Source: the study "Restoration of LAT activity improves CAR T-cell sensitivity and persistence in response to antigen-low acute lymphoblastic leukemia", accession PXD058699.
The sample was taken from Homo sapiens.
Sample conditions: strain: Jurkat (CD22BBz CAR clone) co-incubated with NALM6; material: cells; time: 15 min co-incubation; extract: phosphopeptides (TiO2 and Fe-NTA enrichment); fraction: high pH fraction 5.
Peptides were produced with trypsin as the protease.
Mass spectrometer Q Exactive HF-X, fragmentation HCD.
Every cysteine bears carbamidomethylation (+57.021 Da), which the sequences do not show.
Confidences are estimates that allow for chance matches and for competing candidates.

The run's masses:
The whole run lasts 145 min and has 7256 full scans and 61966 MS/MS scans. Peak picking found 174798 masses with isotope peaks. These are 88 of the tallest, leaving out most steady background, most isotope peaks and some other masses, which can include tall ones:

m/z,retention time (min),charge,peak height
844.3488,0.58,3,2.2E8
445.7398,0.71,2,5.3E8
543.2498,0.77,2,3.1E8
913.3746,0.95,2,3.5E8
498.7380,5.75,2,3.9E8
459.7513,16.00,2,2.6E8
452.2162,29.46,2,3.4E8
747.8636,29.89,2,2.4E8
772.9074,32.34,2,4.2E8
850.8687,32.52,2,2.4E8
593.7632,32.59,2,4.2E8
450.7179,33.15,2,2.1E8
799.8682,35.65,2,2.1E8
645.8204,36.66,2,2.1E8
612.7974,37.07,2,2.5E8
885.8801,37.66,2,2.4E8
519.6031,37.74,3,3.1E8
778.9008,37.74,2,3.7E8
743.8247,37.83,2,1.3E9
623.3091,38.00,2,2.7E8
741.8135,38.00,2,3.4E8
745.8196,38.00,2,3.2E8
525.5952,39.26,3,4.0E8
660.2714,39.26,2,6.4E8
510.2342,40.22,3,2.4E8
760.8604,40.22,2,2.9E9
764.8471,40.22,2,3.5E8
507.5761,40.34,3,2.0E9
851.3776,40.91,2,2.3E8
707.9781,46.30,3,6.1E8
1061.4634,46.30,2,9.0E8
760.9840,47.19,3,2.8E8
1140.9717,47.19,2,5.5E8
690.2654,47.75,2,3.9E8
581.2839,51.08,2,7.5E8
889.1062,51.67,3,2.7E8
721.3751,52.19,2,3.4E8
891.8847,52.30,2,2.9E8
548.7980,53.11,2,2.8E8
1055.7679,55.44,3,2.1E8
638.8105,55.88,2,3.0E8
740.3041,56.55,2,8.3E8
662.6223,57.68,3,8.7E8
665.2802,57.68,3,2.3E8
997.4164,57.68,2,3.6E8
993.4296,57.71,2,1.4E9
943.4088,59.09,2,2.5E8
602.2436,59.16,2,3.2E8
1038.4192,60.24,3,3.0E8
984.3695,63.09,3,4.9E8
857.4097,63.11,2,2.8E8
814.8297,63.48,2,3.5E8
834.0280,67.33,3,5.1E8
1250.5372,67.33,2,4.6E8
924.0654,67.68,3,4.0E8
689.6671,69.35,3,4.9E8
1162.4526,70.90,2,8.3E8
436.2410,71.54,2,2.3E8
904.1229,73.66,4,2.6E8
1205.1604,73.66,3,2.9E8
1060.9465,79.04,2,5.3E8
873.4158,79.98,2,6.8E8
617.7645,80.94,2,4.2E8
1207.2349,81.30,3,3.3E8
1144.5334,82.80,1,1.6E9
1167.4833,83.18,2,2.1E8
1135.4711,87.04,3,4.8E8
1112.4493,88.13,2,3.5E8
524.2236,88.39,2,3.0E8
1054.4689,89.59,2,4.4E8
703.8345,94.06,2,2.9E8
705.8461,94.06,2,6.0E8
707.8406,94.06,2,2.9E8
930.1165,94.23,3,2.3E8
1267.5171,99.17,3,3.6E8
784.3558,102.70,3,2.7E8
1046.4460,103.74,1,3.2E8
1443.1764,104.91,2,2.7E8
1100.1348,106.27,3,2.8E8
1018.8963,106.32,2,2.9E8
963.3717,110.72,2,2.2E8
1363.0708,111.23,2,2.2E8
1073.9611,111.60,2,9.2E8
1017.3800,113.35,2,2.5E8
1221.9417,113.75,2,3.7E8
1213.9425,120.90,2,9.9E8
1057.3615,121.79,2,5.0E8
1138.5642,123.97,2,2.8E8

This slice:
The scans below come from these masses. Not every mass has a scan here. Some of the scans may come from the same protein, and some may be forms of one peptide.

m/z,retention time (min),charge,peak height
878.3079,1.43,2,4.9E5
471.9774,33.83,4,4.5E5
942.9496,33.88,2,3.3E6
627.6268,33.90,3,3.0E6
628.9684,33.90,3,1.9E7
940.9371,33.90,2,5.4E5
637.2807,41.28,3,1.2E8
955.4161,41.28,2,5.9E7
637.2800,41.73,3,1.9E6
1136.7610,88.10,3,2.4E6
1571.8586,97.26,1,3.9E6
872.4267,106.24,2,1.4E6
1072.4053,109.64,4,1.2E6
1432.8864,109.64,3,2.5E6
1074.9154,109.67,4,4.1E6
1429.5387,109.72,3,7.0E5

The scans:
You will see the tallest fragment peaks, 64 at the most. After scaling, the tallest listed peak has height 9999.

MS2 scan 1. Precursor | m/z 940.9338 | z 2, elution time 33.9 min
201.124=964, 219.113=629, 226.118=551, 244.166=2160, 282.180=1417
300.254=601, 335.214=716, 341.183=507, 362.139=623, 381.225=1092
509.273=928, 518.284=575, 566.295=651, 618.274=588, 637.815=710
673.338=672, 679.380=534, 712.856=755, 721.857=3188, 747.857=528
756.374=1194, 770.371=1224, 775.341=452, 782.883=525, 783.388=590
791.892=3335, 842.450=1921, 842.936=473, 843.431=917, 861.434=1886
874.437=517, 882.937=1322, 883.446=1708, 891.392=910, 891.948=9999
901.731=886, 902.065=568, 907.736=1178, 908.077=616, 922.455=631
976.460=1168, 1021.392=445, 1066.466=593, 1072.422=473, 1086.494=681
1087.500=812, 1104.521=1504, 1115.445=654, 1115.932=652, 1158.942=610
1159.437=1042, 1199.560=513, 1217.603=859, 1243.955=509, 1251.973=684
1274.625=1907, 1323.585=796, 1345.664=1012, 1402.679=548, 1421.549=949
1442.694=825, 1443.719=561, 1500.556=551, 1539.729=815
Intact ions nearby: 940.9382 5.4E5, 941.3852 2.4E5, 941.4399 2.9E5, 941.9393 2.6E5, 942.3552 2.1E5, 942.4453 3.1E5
Suggested sequence: SLAS[+79.9663]PAGLQDGSAQHHPK
Match confidence: 99%
Protein: BLOC-3 complex member HPS4 (HPS4, Q9NQG7)
What each peak is: 244.17: y2, 381.23: y3, 518.28: y4, 861.43: y8, 976.46: y9, 1104.52: y10, 1217.60: y11, 1274.63: y12, 637.82: y12^2+, 1345.66: y13, 673.34: y13^2+, 721.86: y14^2+, 201.12: b2, 843.43: y8-18, 1087.50: y10-17, 712.86: y14-18^2+, 756.37: y15-98^2+, 791.89: y16-98^2+, 341.18: b4-98, 509.27: b6-98, 566.30: b7-98, 679.38: b8-98, 922.46: b10-98, 1402.68: b15-98, 1539.73: b16-98, 770.37: b16-98^2+, 891.95: prec-98^2+, 226.12: internal PAG

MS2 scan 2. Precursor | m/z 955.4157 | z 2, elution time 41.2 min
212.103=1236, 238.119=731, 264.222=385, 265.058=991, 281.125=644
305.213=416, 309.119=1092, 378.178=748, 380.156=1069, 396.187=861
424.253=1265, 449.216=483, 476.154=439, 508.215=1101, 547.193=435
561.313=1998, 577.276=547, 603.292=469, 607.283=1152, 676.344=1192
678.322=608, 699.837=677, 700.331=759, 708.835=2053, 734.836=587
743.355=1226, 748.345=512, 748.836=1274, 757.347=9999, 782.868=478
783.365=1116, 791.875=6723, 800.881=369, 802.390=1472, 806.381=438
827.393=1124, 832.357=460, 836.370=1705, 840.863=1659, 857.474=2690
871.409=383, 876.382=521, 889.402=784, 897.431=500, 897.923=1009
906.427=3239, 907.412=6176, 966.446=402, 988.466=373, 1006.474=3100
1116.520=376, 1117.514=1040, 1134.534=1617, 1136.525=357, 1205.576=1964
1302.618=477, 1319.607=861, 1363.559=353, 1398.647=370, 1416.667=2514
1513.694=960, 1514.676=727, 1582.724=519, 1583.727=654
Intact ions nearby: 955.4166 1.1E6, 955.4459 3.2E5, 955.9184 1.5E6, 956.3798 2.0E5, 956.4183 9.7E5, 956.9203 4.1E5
Suggested sequence: ASAPS[+79.9663]PNAQVACDHCLK[+4.0251]
Match confidence: 99%
Protein: E3 ubiquitin/ISG15 ligase TRIM25 (TRIM25, Q14258)
What each peak is: 264.22: y2, 424.25: y3, 561.31: y4, 676.34: y5, 836.37: y6, 907.41: y7, 1006.47: y8, 1134.53: y9, 1205.58: y10, 603.29: y10^2+, 1319.61: y11, 1416.67: y12, 708.84: y12^2+, 840.86: y14^2+, 876.38: y15^2+, 889.40: y7-18, 988.47: y8-18, 1116.52: y9-18, 1117.51: y9-17, 1398.65: y12-18, 699.84: y12-18^2+, 743.36: y13-98^2+, 791.88: y14-98^2+, 832.36: y14-17^2+, 827.39: y15-98^2+, 212.10: b3-18, 396.19: b5-98, 476.15: b5-18, 607.28: b7-98, 678.32: b8-98, 806.38: b9-98, 1136.53: b12-98, 906.43: prec-98^2+, 265.06: internal PS[+79.9663], 547.19: internal PS[+79.9663]PNA

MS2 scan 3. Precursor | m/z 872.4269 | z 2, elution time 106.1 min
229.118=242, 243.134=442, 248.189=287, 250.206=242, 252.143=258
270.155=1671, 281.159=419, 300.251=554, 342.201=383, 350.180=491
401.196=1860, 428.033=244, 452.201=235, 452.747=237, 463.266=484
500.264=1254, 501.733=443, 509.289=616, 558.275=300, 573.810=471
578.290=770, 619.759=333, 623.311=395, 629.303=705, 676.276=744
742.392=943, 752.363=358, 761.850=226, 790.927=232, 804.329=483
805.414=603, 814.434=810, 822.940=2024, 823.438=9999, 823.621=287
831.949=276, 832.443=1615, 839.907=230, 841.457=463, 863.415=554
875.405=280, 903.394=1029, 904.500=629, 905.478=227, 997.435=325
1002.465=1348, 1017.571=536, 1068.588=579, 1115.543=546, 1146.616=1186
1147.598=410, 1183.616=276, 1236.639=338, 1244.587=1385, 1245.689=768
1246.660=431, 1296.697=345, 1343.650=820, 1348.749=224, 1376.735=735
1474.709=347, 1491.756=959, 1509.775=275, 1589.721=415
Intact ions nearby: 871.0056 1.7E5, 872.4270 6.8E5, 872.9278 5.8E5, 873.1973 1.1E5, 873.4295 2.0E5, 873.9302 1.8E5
Suggested sequence: LSEGLEGTK[+4.0251]YS[+79.9663]NVMK[+4.0251]
Match confidence: 30%
Competing matches: LSEGLEGT[+79.9663]K[+4.0251]YSNVMK[+4.0251] (prob. 20%); none of these (prob. 50%)
Protein: Nondiscriminating glutamyl-tRNA synthetase EARS2, mitochondrial (EARS2, Q5JPH6), if the peptide is right
What each peak is for the leading candidate: 1115.54: y9, 558.28: y9^2+, 1244.59: y10, 1017.57: y9-98, 509.29: y9-98^2+, 1146.62: y10-98, 573.81: y10-98^2+, 823.44: prec-98^2+

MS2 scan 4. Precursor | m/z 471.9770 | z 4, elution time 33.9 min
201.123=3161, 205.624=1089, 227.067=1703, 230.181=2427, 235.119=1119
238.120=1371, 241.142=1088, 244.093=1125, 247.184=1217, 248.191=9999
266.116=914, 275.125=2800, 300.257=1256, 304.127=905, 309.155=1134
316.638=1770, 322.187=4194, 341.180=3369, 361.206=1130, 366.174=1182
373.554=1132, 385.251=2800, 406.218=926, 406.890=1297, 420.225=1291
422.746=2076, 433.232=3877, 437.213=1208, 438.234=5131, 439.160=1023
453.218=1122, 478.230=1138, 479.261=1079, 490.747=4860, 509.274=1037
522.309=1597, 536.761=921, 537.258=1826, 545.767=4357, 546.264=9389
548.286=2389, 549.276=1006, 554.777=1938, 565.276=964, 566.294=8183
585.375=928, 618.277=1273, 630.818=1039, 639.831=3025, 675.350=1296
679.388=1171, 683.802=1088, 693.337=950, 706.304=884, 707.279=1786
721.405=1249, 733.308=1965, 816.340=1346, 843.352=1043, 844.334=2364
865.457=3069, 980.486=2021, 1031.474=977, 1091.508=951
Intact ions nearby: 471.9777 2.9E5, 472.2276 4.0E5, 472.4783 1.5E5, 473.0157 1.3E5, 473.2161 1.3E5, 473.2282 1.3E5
Against scan 1, this peptide measures about 4.03 Da heavier. Recurring here: that scan's b2. Moved by the same mass: scan 1's y2 to 248.19, y3 to 385.25, y4 to 522.31, y8 to 865.46, y9 to 980.49.
Suggested sequence: SLAS[+79.9663]PAGLQDGSAQHHPK[+4.0251]
Match confidence: 95%
Protein: BLOC-3 complex member HPS4 (HPS4, Q9NQG7)
What each peak is: 248.19: y2, 385.25: y3, 522.31: y4, 721.41: y6, 361.21: y6^2+, 241.14: y6^3+, 865.46: y8, 433.23: y8^2+, 980.49: y9, 490.75: y9^2+, 554.78: y10^2+, 639.83: y12^2+, 675.35: y13^2+, 201.12: b2, 439.16: b4, 230.18: y2-18, 1091.51: y10-17, 545.77: y10-18^2+, 546.26: y10-17^2+, 630.82: y12-18^2+, 341.18: b4-98, 438.23: b5-98, 509.27: b6-98, 566.29: b7-98, 235.12: internal HP, 244.09: internal QD, 275.13: internal HH

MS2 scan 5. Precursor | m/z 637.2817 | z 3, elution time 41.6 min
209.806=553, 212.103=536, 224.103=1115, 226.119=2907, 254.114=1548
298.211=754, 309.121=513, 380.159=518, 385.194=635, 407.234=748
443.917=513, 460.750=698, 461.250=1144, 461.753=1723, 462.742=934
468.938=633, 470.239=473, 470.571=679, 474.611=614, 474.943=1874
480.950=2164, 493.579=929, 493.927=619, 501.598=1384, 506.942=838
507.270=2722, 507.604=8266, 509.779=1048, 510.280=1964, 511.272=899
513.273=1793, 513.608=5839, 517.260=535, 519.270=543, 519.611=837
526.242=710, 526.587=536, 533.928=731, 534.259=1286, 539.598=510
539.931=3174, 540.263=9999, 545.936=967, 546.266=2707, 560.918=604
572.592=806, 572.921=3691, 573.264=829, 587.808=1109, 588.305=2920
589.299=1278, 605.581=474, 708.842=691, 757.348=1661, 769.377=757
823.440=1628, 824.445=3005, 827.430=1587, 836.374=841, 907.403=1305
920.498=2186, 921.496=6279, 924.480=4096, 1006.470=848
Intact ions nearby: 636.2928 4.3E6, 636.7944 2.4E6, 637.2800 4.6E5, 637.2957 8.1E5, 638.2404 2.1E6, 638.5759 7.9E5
Suggested sequence: ASAPS[+79.9663]PNAQVACDHCLK[+4.0251]
Match confidence: 45%
Competing matches: AS[+79.9663]APSPNAQVACDHCLK[+4.0251] (prob. 25%); none of these (prob. 30%)
Protein: E3 ubiquitin/ISG15 ligase TRIM25 (TRIM25, Q14258), if the peptide is right
What each peak is for the leading candidate: 836.37: y6, 907.40: y7, 1006.47: y8, 708.84: y12^2+, 407.23: y3-17, 212.10: b3-18

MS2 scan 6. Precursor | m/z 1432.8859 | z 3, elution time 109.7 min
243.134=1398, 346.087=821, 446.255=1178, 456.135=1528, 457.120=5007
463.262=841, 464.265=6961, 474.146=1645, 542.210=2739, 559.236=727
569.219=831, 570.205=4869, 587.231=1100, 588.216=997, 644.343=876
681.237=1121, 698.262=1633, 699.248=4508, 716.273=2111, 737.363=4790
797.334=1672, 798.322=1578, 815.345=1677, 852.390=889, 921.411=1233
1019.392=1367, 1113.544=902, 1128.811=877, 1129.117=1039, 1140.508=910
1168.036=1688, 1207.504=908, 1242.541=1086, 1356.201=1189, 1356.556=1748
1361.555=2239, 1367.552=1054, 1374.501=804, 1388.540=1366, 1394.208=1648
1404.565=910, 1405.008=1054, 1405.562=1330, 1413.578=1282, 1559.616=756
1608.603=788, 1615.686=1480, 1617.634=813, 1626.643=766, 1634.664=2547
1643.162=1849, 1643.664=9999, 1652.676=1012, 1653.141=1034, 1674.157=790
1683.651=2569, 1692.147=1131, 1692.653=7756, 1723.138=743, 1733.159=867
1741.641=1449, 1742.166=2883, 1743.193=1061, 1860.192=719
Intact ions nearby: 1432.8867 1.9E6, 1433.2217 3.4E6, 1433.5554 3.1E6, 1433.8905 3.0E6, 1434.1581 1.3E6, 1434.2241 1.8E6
Suggested sequence: QDDDLEVPAYEDIFR[+6.0201]DEEEDEEHS[+79.9663]GNDS[+79.9663]DGSEPSEK[+4.0251]
Match confidence: 80%
Competing matches: QDDDLEVPAY[+79.9663]EDIFR[+6.0201]DEEEDEEHSGNDS[+79.9663]DGSEPSEK[+4.0251] (prob. 10%)
Protein: Cell division control protein 45 homolog (CDC45, O75419)
What each peak is for the leading candidate: 464.27: y4, 737.36: y7, 852.39: y8, 1019.39: y9, 1741.64: y29^2+, 474.15: b4, 587.23: b5, 716.27: b6, 815.35: b7, 1723.14: b28^2+, 446.26: y4-18, 921.41: y9-98, 1207.50: y12-98, 1374.50: y13-98, 1692.65: y29-98^2+, 456.14: b4-18, 457.12: b4-17, 569.22: b5-18, 570.21: b5-17, 698.26: b6-18, 699.25: b6-17, 797.33: b7-18, 798.32: b7-17, 1404.57: b23-17^2+, 1674.16: b28-98^2+, 559.24: a5, 243.13: internal LE, 346.09: internal DDD

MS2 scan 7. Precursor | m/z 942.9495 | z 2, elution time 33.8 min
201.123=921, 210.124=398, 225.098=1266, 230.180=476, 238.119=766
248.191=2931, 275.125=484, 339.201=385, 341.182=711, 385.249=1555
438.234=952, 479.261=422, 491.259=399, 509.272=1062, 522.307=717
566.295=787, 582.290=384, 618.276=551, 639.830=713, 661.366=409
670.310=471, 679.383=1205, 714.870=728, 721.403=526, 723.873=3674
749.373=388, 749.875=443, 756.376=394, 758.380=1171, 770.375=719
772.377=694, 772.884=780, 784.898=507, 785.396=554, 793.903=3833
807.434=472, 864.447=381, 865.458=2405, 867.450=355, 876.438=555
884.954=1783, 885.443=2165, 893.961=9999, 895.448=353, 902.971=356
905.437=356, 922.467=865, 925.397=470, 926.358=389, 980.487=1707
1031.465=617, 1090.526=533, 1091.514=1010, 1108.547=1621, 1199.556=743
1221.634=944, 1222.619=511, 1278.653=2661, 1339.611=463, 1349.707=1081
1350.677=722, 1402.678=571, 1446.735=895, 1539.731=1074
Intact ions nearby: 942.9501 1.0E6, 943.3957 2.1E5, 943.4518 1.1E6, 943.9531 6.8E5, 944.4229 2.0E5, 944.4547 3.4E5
Same neutral mass as scan 4, at another charge and at about the same time. Recurring here: scan 4's b2, y2, y3, y4, y6, y8, y9 and y12^2+.
Suggested sequence: SLAS[+79.9663]PAGLQDGSAQHHPK[+4.0251]
Match confidence: 99%
Protein: BLOC-3 complex member HPS4 (HPS4, Q9NQG7)
What each peak is: 248.19: y2, 385.25: y3, 522.31: y4, 721.40: y6, 865.46: y8, 980.49: y9, 1108.55: y10, 1221.63: y11, 1278.65: y12, 639.83: y12^2+, 1349.71: y13, 1446.74: y14, 723.87: y14^2+, 201.12: b2, 230.18: y2-18, 1090.53: y10-18, 1091.51: y10-17, 714.87: y14-18^2+, 758.38: y15-98^2+, 793.90: y16-98^2+, 341.18: b4-98, 438.23: b5-98, 509.27: b6-98, 566.30: b7-98, 679.38: b8-98, 807.43: b9-98, 922.47: b10-98, 1402.68: b15-98, 1539.73: b16-98, 770.38: b16-98^2+, 893.96: prec-98^2+, 275.13: internal HH, 339.20: internal PAGL, 582.29: internal PAGLQD

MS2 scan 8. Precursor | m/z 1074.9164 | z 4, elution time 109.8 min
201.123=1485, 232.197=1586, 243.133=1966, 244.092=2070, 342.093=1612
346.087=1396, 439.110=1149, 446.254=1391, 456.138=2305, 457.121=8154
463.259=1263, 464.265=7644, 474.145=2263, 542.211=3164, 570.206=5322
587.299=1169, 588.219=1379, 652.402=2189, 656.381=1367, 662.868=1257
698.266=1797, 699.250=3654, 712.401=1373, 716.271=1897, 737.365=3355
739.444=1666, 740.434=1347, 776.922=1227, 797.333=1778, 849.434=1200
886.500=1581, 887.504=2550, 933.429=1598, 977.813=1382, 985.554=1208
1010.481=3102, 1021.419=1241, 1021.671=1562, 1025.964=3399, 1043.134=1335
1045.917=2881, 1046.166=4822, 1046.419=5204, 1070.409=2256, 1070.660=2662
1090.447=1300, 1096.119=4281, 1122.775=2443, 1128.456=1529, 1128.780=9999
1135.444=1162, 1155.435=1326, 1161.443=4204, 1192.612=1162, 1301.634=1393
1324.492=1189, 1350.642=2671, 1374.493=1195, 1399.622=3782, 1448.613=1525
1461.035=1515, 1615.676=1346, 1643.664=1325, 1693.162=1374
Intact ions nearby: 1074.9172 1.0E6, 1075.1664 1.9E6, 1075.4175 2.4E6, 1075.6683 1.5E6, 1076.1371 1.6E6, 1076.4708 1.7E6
Suggested sequence: QDDDLEVPAYEDIFR[+6.0201]DEEEDEEHS[+79.9663]GNDS[+79.9663]DGSEPSEK[+4.0251]
Match confidence: 45%
Competing matches: QDDDLEVPAYEDIFR[+6.0201]DEEEDEEHSGNDS[+79.9663]DGS[+79.9663]EPSEK[+4.0251] (prob. 5%); none of these (prob. 50%)
Protein: Cell division control protein 45 homolog (CDC45, O75419), if the peptide is right
What each peak is for the leading candidate: 464.27: y4, 737.37: y7, 1161.44: y29^3+, 244.09: b2, 474.15: b4, 716.27: b6, 446.25: y4-18, 1374.49: y13-98, 342.09: b3-17, 456.14: b4-18, 457.12: b4-17, 570.21: b5-17, 698.27: b6-18, 699.25: b6-17, 797.33: b7-18, 1070.41: prec-18^4+, 1070.66: prec-17^4+, 346.09: internal DDD

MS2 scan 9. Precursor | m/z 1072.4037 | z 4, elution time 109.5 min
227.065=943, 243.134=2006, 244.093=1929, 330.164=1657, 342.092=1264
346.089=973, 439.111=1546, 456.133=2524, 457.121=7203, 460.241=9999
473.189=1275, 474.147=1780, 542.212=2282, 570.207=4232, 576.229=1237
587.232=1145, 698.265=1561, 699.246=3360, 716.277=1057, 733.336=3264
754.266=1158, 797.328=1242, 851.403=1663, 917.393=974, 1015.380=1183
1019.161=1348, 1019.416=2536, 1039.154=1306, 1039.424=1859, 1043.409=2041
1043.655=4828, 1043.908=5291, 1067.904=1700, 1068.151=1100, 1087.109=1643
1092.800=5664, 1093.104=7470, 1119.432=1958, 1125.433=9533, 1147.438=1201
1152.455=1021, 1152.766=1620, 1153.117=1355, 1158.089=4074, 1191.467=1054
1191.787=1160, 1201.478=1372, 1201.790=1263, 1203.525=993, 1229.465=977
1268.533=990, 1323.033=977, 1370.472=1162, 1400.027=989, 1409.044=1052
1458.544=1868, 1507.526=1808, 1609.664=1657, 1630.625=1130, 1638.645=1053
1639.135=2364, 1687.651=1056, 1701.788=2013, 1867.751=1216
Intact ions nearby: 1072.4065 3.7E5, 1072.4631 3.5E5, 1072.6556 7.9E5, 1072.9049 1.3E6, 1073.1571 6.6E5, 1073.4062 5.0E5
Suggested sequence: QDDDLEVPAYEDIFRDEEEDEEHS[+79.9663]GNDS[+79.9663]DGSEPSEK
Match confidence: 85%
Competing matches: none of these (prob. 15%)
Protein: Cell division control protein 45 homolog (CDC45, O75419)
What each peak is: 460.24: y4, 733.34: y7, 1158.09: y29^3+, 244.09: b2, 474.15: b4, 587.23: b5, 716.28: b6, 917.39: y9-98, 1370.47: y13-98, 1507.53: y14-98, 754.27: y14-98^2+, 1400.03: y24-98^2+, 1687.65: y29-98^2+, 227.07: b2-17, 342.09: b3-17, 456.13: b4-18, 457.12: b4-17, 570.21: b5-17, 698.27: b6-18, 699.25: b6-17, 797.33: b7-18, 1067.90: prec-18^4+, 1068.15: prec-17^4+, 243.13: internal LE, 346.09: internal DDD, 473.19: internal DDLE, 576.23: internal PAYED

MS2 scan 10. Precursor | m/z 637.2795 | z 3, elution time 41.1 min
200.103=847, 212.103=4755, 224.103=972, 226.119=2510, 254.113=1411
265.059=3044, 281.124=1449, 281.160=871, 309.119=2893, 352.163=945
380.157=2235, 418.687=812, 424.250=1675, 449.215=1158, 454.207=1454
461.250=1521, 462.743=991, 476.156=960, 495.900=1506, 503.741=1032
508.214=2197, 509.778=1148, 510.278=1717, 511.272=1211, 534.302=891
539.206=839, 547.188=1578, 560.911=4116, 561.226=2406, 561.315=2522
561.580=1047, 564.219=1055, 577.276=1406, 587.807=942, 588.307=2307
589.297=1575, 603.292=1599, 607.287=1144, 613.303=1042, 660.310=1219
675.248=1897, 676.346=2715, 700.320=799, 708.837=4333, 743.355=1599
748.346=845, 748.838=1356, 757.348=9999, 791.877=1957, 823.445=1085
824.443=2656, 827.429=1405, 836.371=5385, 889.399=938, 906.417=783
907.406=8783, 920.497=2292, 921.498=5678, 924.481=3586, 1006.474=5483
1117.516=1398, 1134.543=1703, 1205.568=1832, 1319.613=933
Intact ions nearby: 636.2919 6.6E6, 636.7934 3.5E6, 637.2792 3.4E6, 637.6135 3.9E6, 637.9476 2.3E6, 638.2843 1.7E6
The same neutral mass as scan 2, in a different charge state and at about the same time. The peaks in common include that scan's y6, y7, y8, y9, y10, y10^2+, y11 and y12^2+.
Suggested sequence: ASAPS[+79.9663]PNAQVACDHCLK[+4.0251]
Match confidence: 90%
Competing matches: AS[+79.9663]APSPNAQVACDHCLK[+4.0251] (prob. 5%)
Protein: E3 ubiquitin/ISG15 ligase TRIM25 (TRIM25, Q14258)
What each peak is for the leading candidate: 424.25: y3, 561.32: y4, 281.16: y4^2+, 676.35: y5, 836.37: y6, 418.69: y6^2+, 907.41: y7, 454.21: y7^2+, 1006.47: y8, 503.74: y8^2+, 1134.54: y9, 1205.57: y10, 603.29: y10^2+, 1319.61: y11, 660.31: y11^2+, 708.84: y12^2+, 560.91: y14^3+, 889.40: y7-18, 1117.52: y9-17, 700.32: y12-17^2+, 743.36: y13-98^2+, 791.88: y14-98^2+, 212.10: b3-18, 476.16: b5-18, 607.29: b7-98, 200.10: internal AQ, 265.06: internal PS[+79.9663], 547.19: internal PS[+79.9663]PNA, 675.25: internal PS[+79.9663]PNAQ

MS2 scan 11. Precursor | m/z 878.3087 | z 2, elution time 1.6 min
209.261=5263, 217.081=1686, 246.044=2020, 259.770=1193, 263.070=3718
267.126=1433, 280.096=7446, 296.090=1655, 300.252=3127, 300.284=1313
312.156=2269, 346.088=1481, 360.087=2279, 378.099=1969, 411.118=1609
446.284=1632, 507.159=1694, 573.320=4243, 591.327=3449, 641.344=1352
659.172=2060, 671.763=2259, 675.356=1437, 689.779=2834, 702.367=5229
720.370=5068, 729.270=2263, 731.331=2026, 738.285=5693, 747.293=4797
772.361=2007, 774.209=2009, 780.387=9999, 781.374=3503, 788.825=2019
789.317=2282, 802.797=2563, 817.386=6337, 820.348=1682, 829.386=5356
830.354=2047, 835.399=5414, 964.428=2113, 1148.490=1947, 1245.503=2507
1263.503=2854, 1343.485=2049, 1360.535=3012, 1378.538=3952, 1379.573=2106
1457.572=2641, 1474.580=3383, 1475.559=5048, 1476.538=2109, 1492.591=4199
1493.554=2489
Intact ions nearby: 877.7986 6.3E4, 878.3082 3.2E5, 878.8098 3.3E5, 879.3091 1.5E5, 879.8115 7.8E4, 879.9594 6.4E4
Suggested sequence: ESLK[+4.0251]EEDES[+79.9663]DDDNM[+15.9949]
Match confidence: 99%
Protein: Proteasome subunit alpha type-3 (PSMA3, P25788)
What each peak is: 280.10: y2, 217.08: b2, 591.33: b5, 720.37: b6, 835.40: b7, 964.43: b8, 263.07: y2-17, 378.10: y3-17, 312.16: b3-18, 573.32: b5-18, 702.37: b6-18, 817.39: b7-18, 1148.49: b10-98, 1263.50: b11-98, 1343.49: b11-18, 1378.54: b12-98, 689.78: b12-98^2+, 1492.59: b13-98, 346.09: internal DDD

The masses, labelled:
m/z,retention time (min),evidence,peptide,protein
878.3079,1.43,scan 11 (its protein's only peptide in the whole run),ESLK[+4.0251]EEDES[+79.9663]DDDNM[+15.9949],PSMA3 (rests on one peptide)
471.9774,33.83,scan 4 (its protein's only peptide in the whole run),SLAS[+79.9663]PAGLQDGSAQHHPK[+4.0251],HPS4 (rests on one peptide)
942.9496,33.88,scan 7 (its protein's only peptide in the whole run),SLAS[+79.9663]PAGLQDGSAQHHPK[+4.0251],HPS4 (rests on one peptide)
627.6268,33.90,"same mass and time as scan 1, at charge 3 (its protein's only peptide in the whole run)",SLAS[+79.9663]PAGLQDGSAQHHPK,HPS4 (rests on one peptide)
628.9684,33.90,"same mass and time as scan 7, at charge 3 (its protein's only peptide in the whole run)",SLAS[+79.9663]PAGLQDGSAQHHPK[+4.0251],HPS4 (rests on one peptide)
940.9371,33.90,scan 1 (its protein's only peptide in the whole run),SLAS[+79.9663]PAGLQDGSAQHHPK,HPS4 (rests on one peptide)
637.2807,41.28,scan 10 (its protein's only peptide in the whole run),ASAPS[+79.9663]PNAQVACDHCLK[+4.0251] (site uncertain),TRIM25 (rests on one peptide)
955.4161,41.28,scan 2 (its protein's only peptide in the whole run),ASAPS[+79.9663]PNAQVACDHCLK[+4.0251],TRIM25 (rests on one peptide)
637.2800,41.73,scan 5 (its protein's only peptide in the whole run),ASAPS[+79.9663]PNAQVACDHCLK[+4.0251] (only a guess),"TRIM25, if the peptide is right (rests on one peptide)"
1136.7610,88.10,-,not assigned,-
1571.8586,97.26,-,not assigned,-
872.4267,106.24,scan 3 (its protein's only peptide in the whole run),LSEGLEGTK[+4.0251]YS[+79.9663]NVMK[+4.0251] (only a guess),"EARS2, if the peptide is right (rests on one peptide)"
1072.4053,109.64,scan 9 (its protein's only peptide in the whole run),QDDDLEVPAYEDIFRDEEEDEEHS[+79.9663]GNDS[+79.9663]DGSEPSEK,CDC45 (rests on one peptide)
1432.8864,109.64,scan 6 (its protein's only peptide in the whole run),QDDDLEVPAYEDIFR[+6.0201]DEEEDEEHS[+79.9663]GNDS[+79.9663]DGSEPSEK[+4.0251] (site uncertain),CDC45 (rests on one peptide)
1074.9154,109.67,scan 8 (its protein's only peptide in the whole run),QDDDLEVPAYEDIFR[+6.0201]DEEEDEEHS[+79.9663]GNDS[+79.9663]DGSEPSEK[+4.0251] (only a guess),"CDC45, if the peptide is right (rests on one peptide)"
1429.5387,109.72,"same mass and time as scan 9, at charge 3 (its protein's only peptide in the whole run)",QDDDLEVPAYEDIFRDEEEDEEHS[+79.9663]GNDS[+79.9663]DGSEPSEK,CDC45 (rests on one peptide)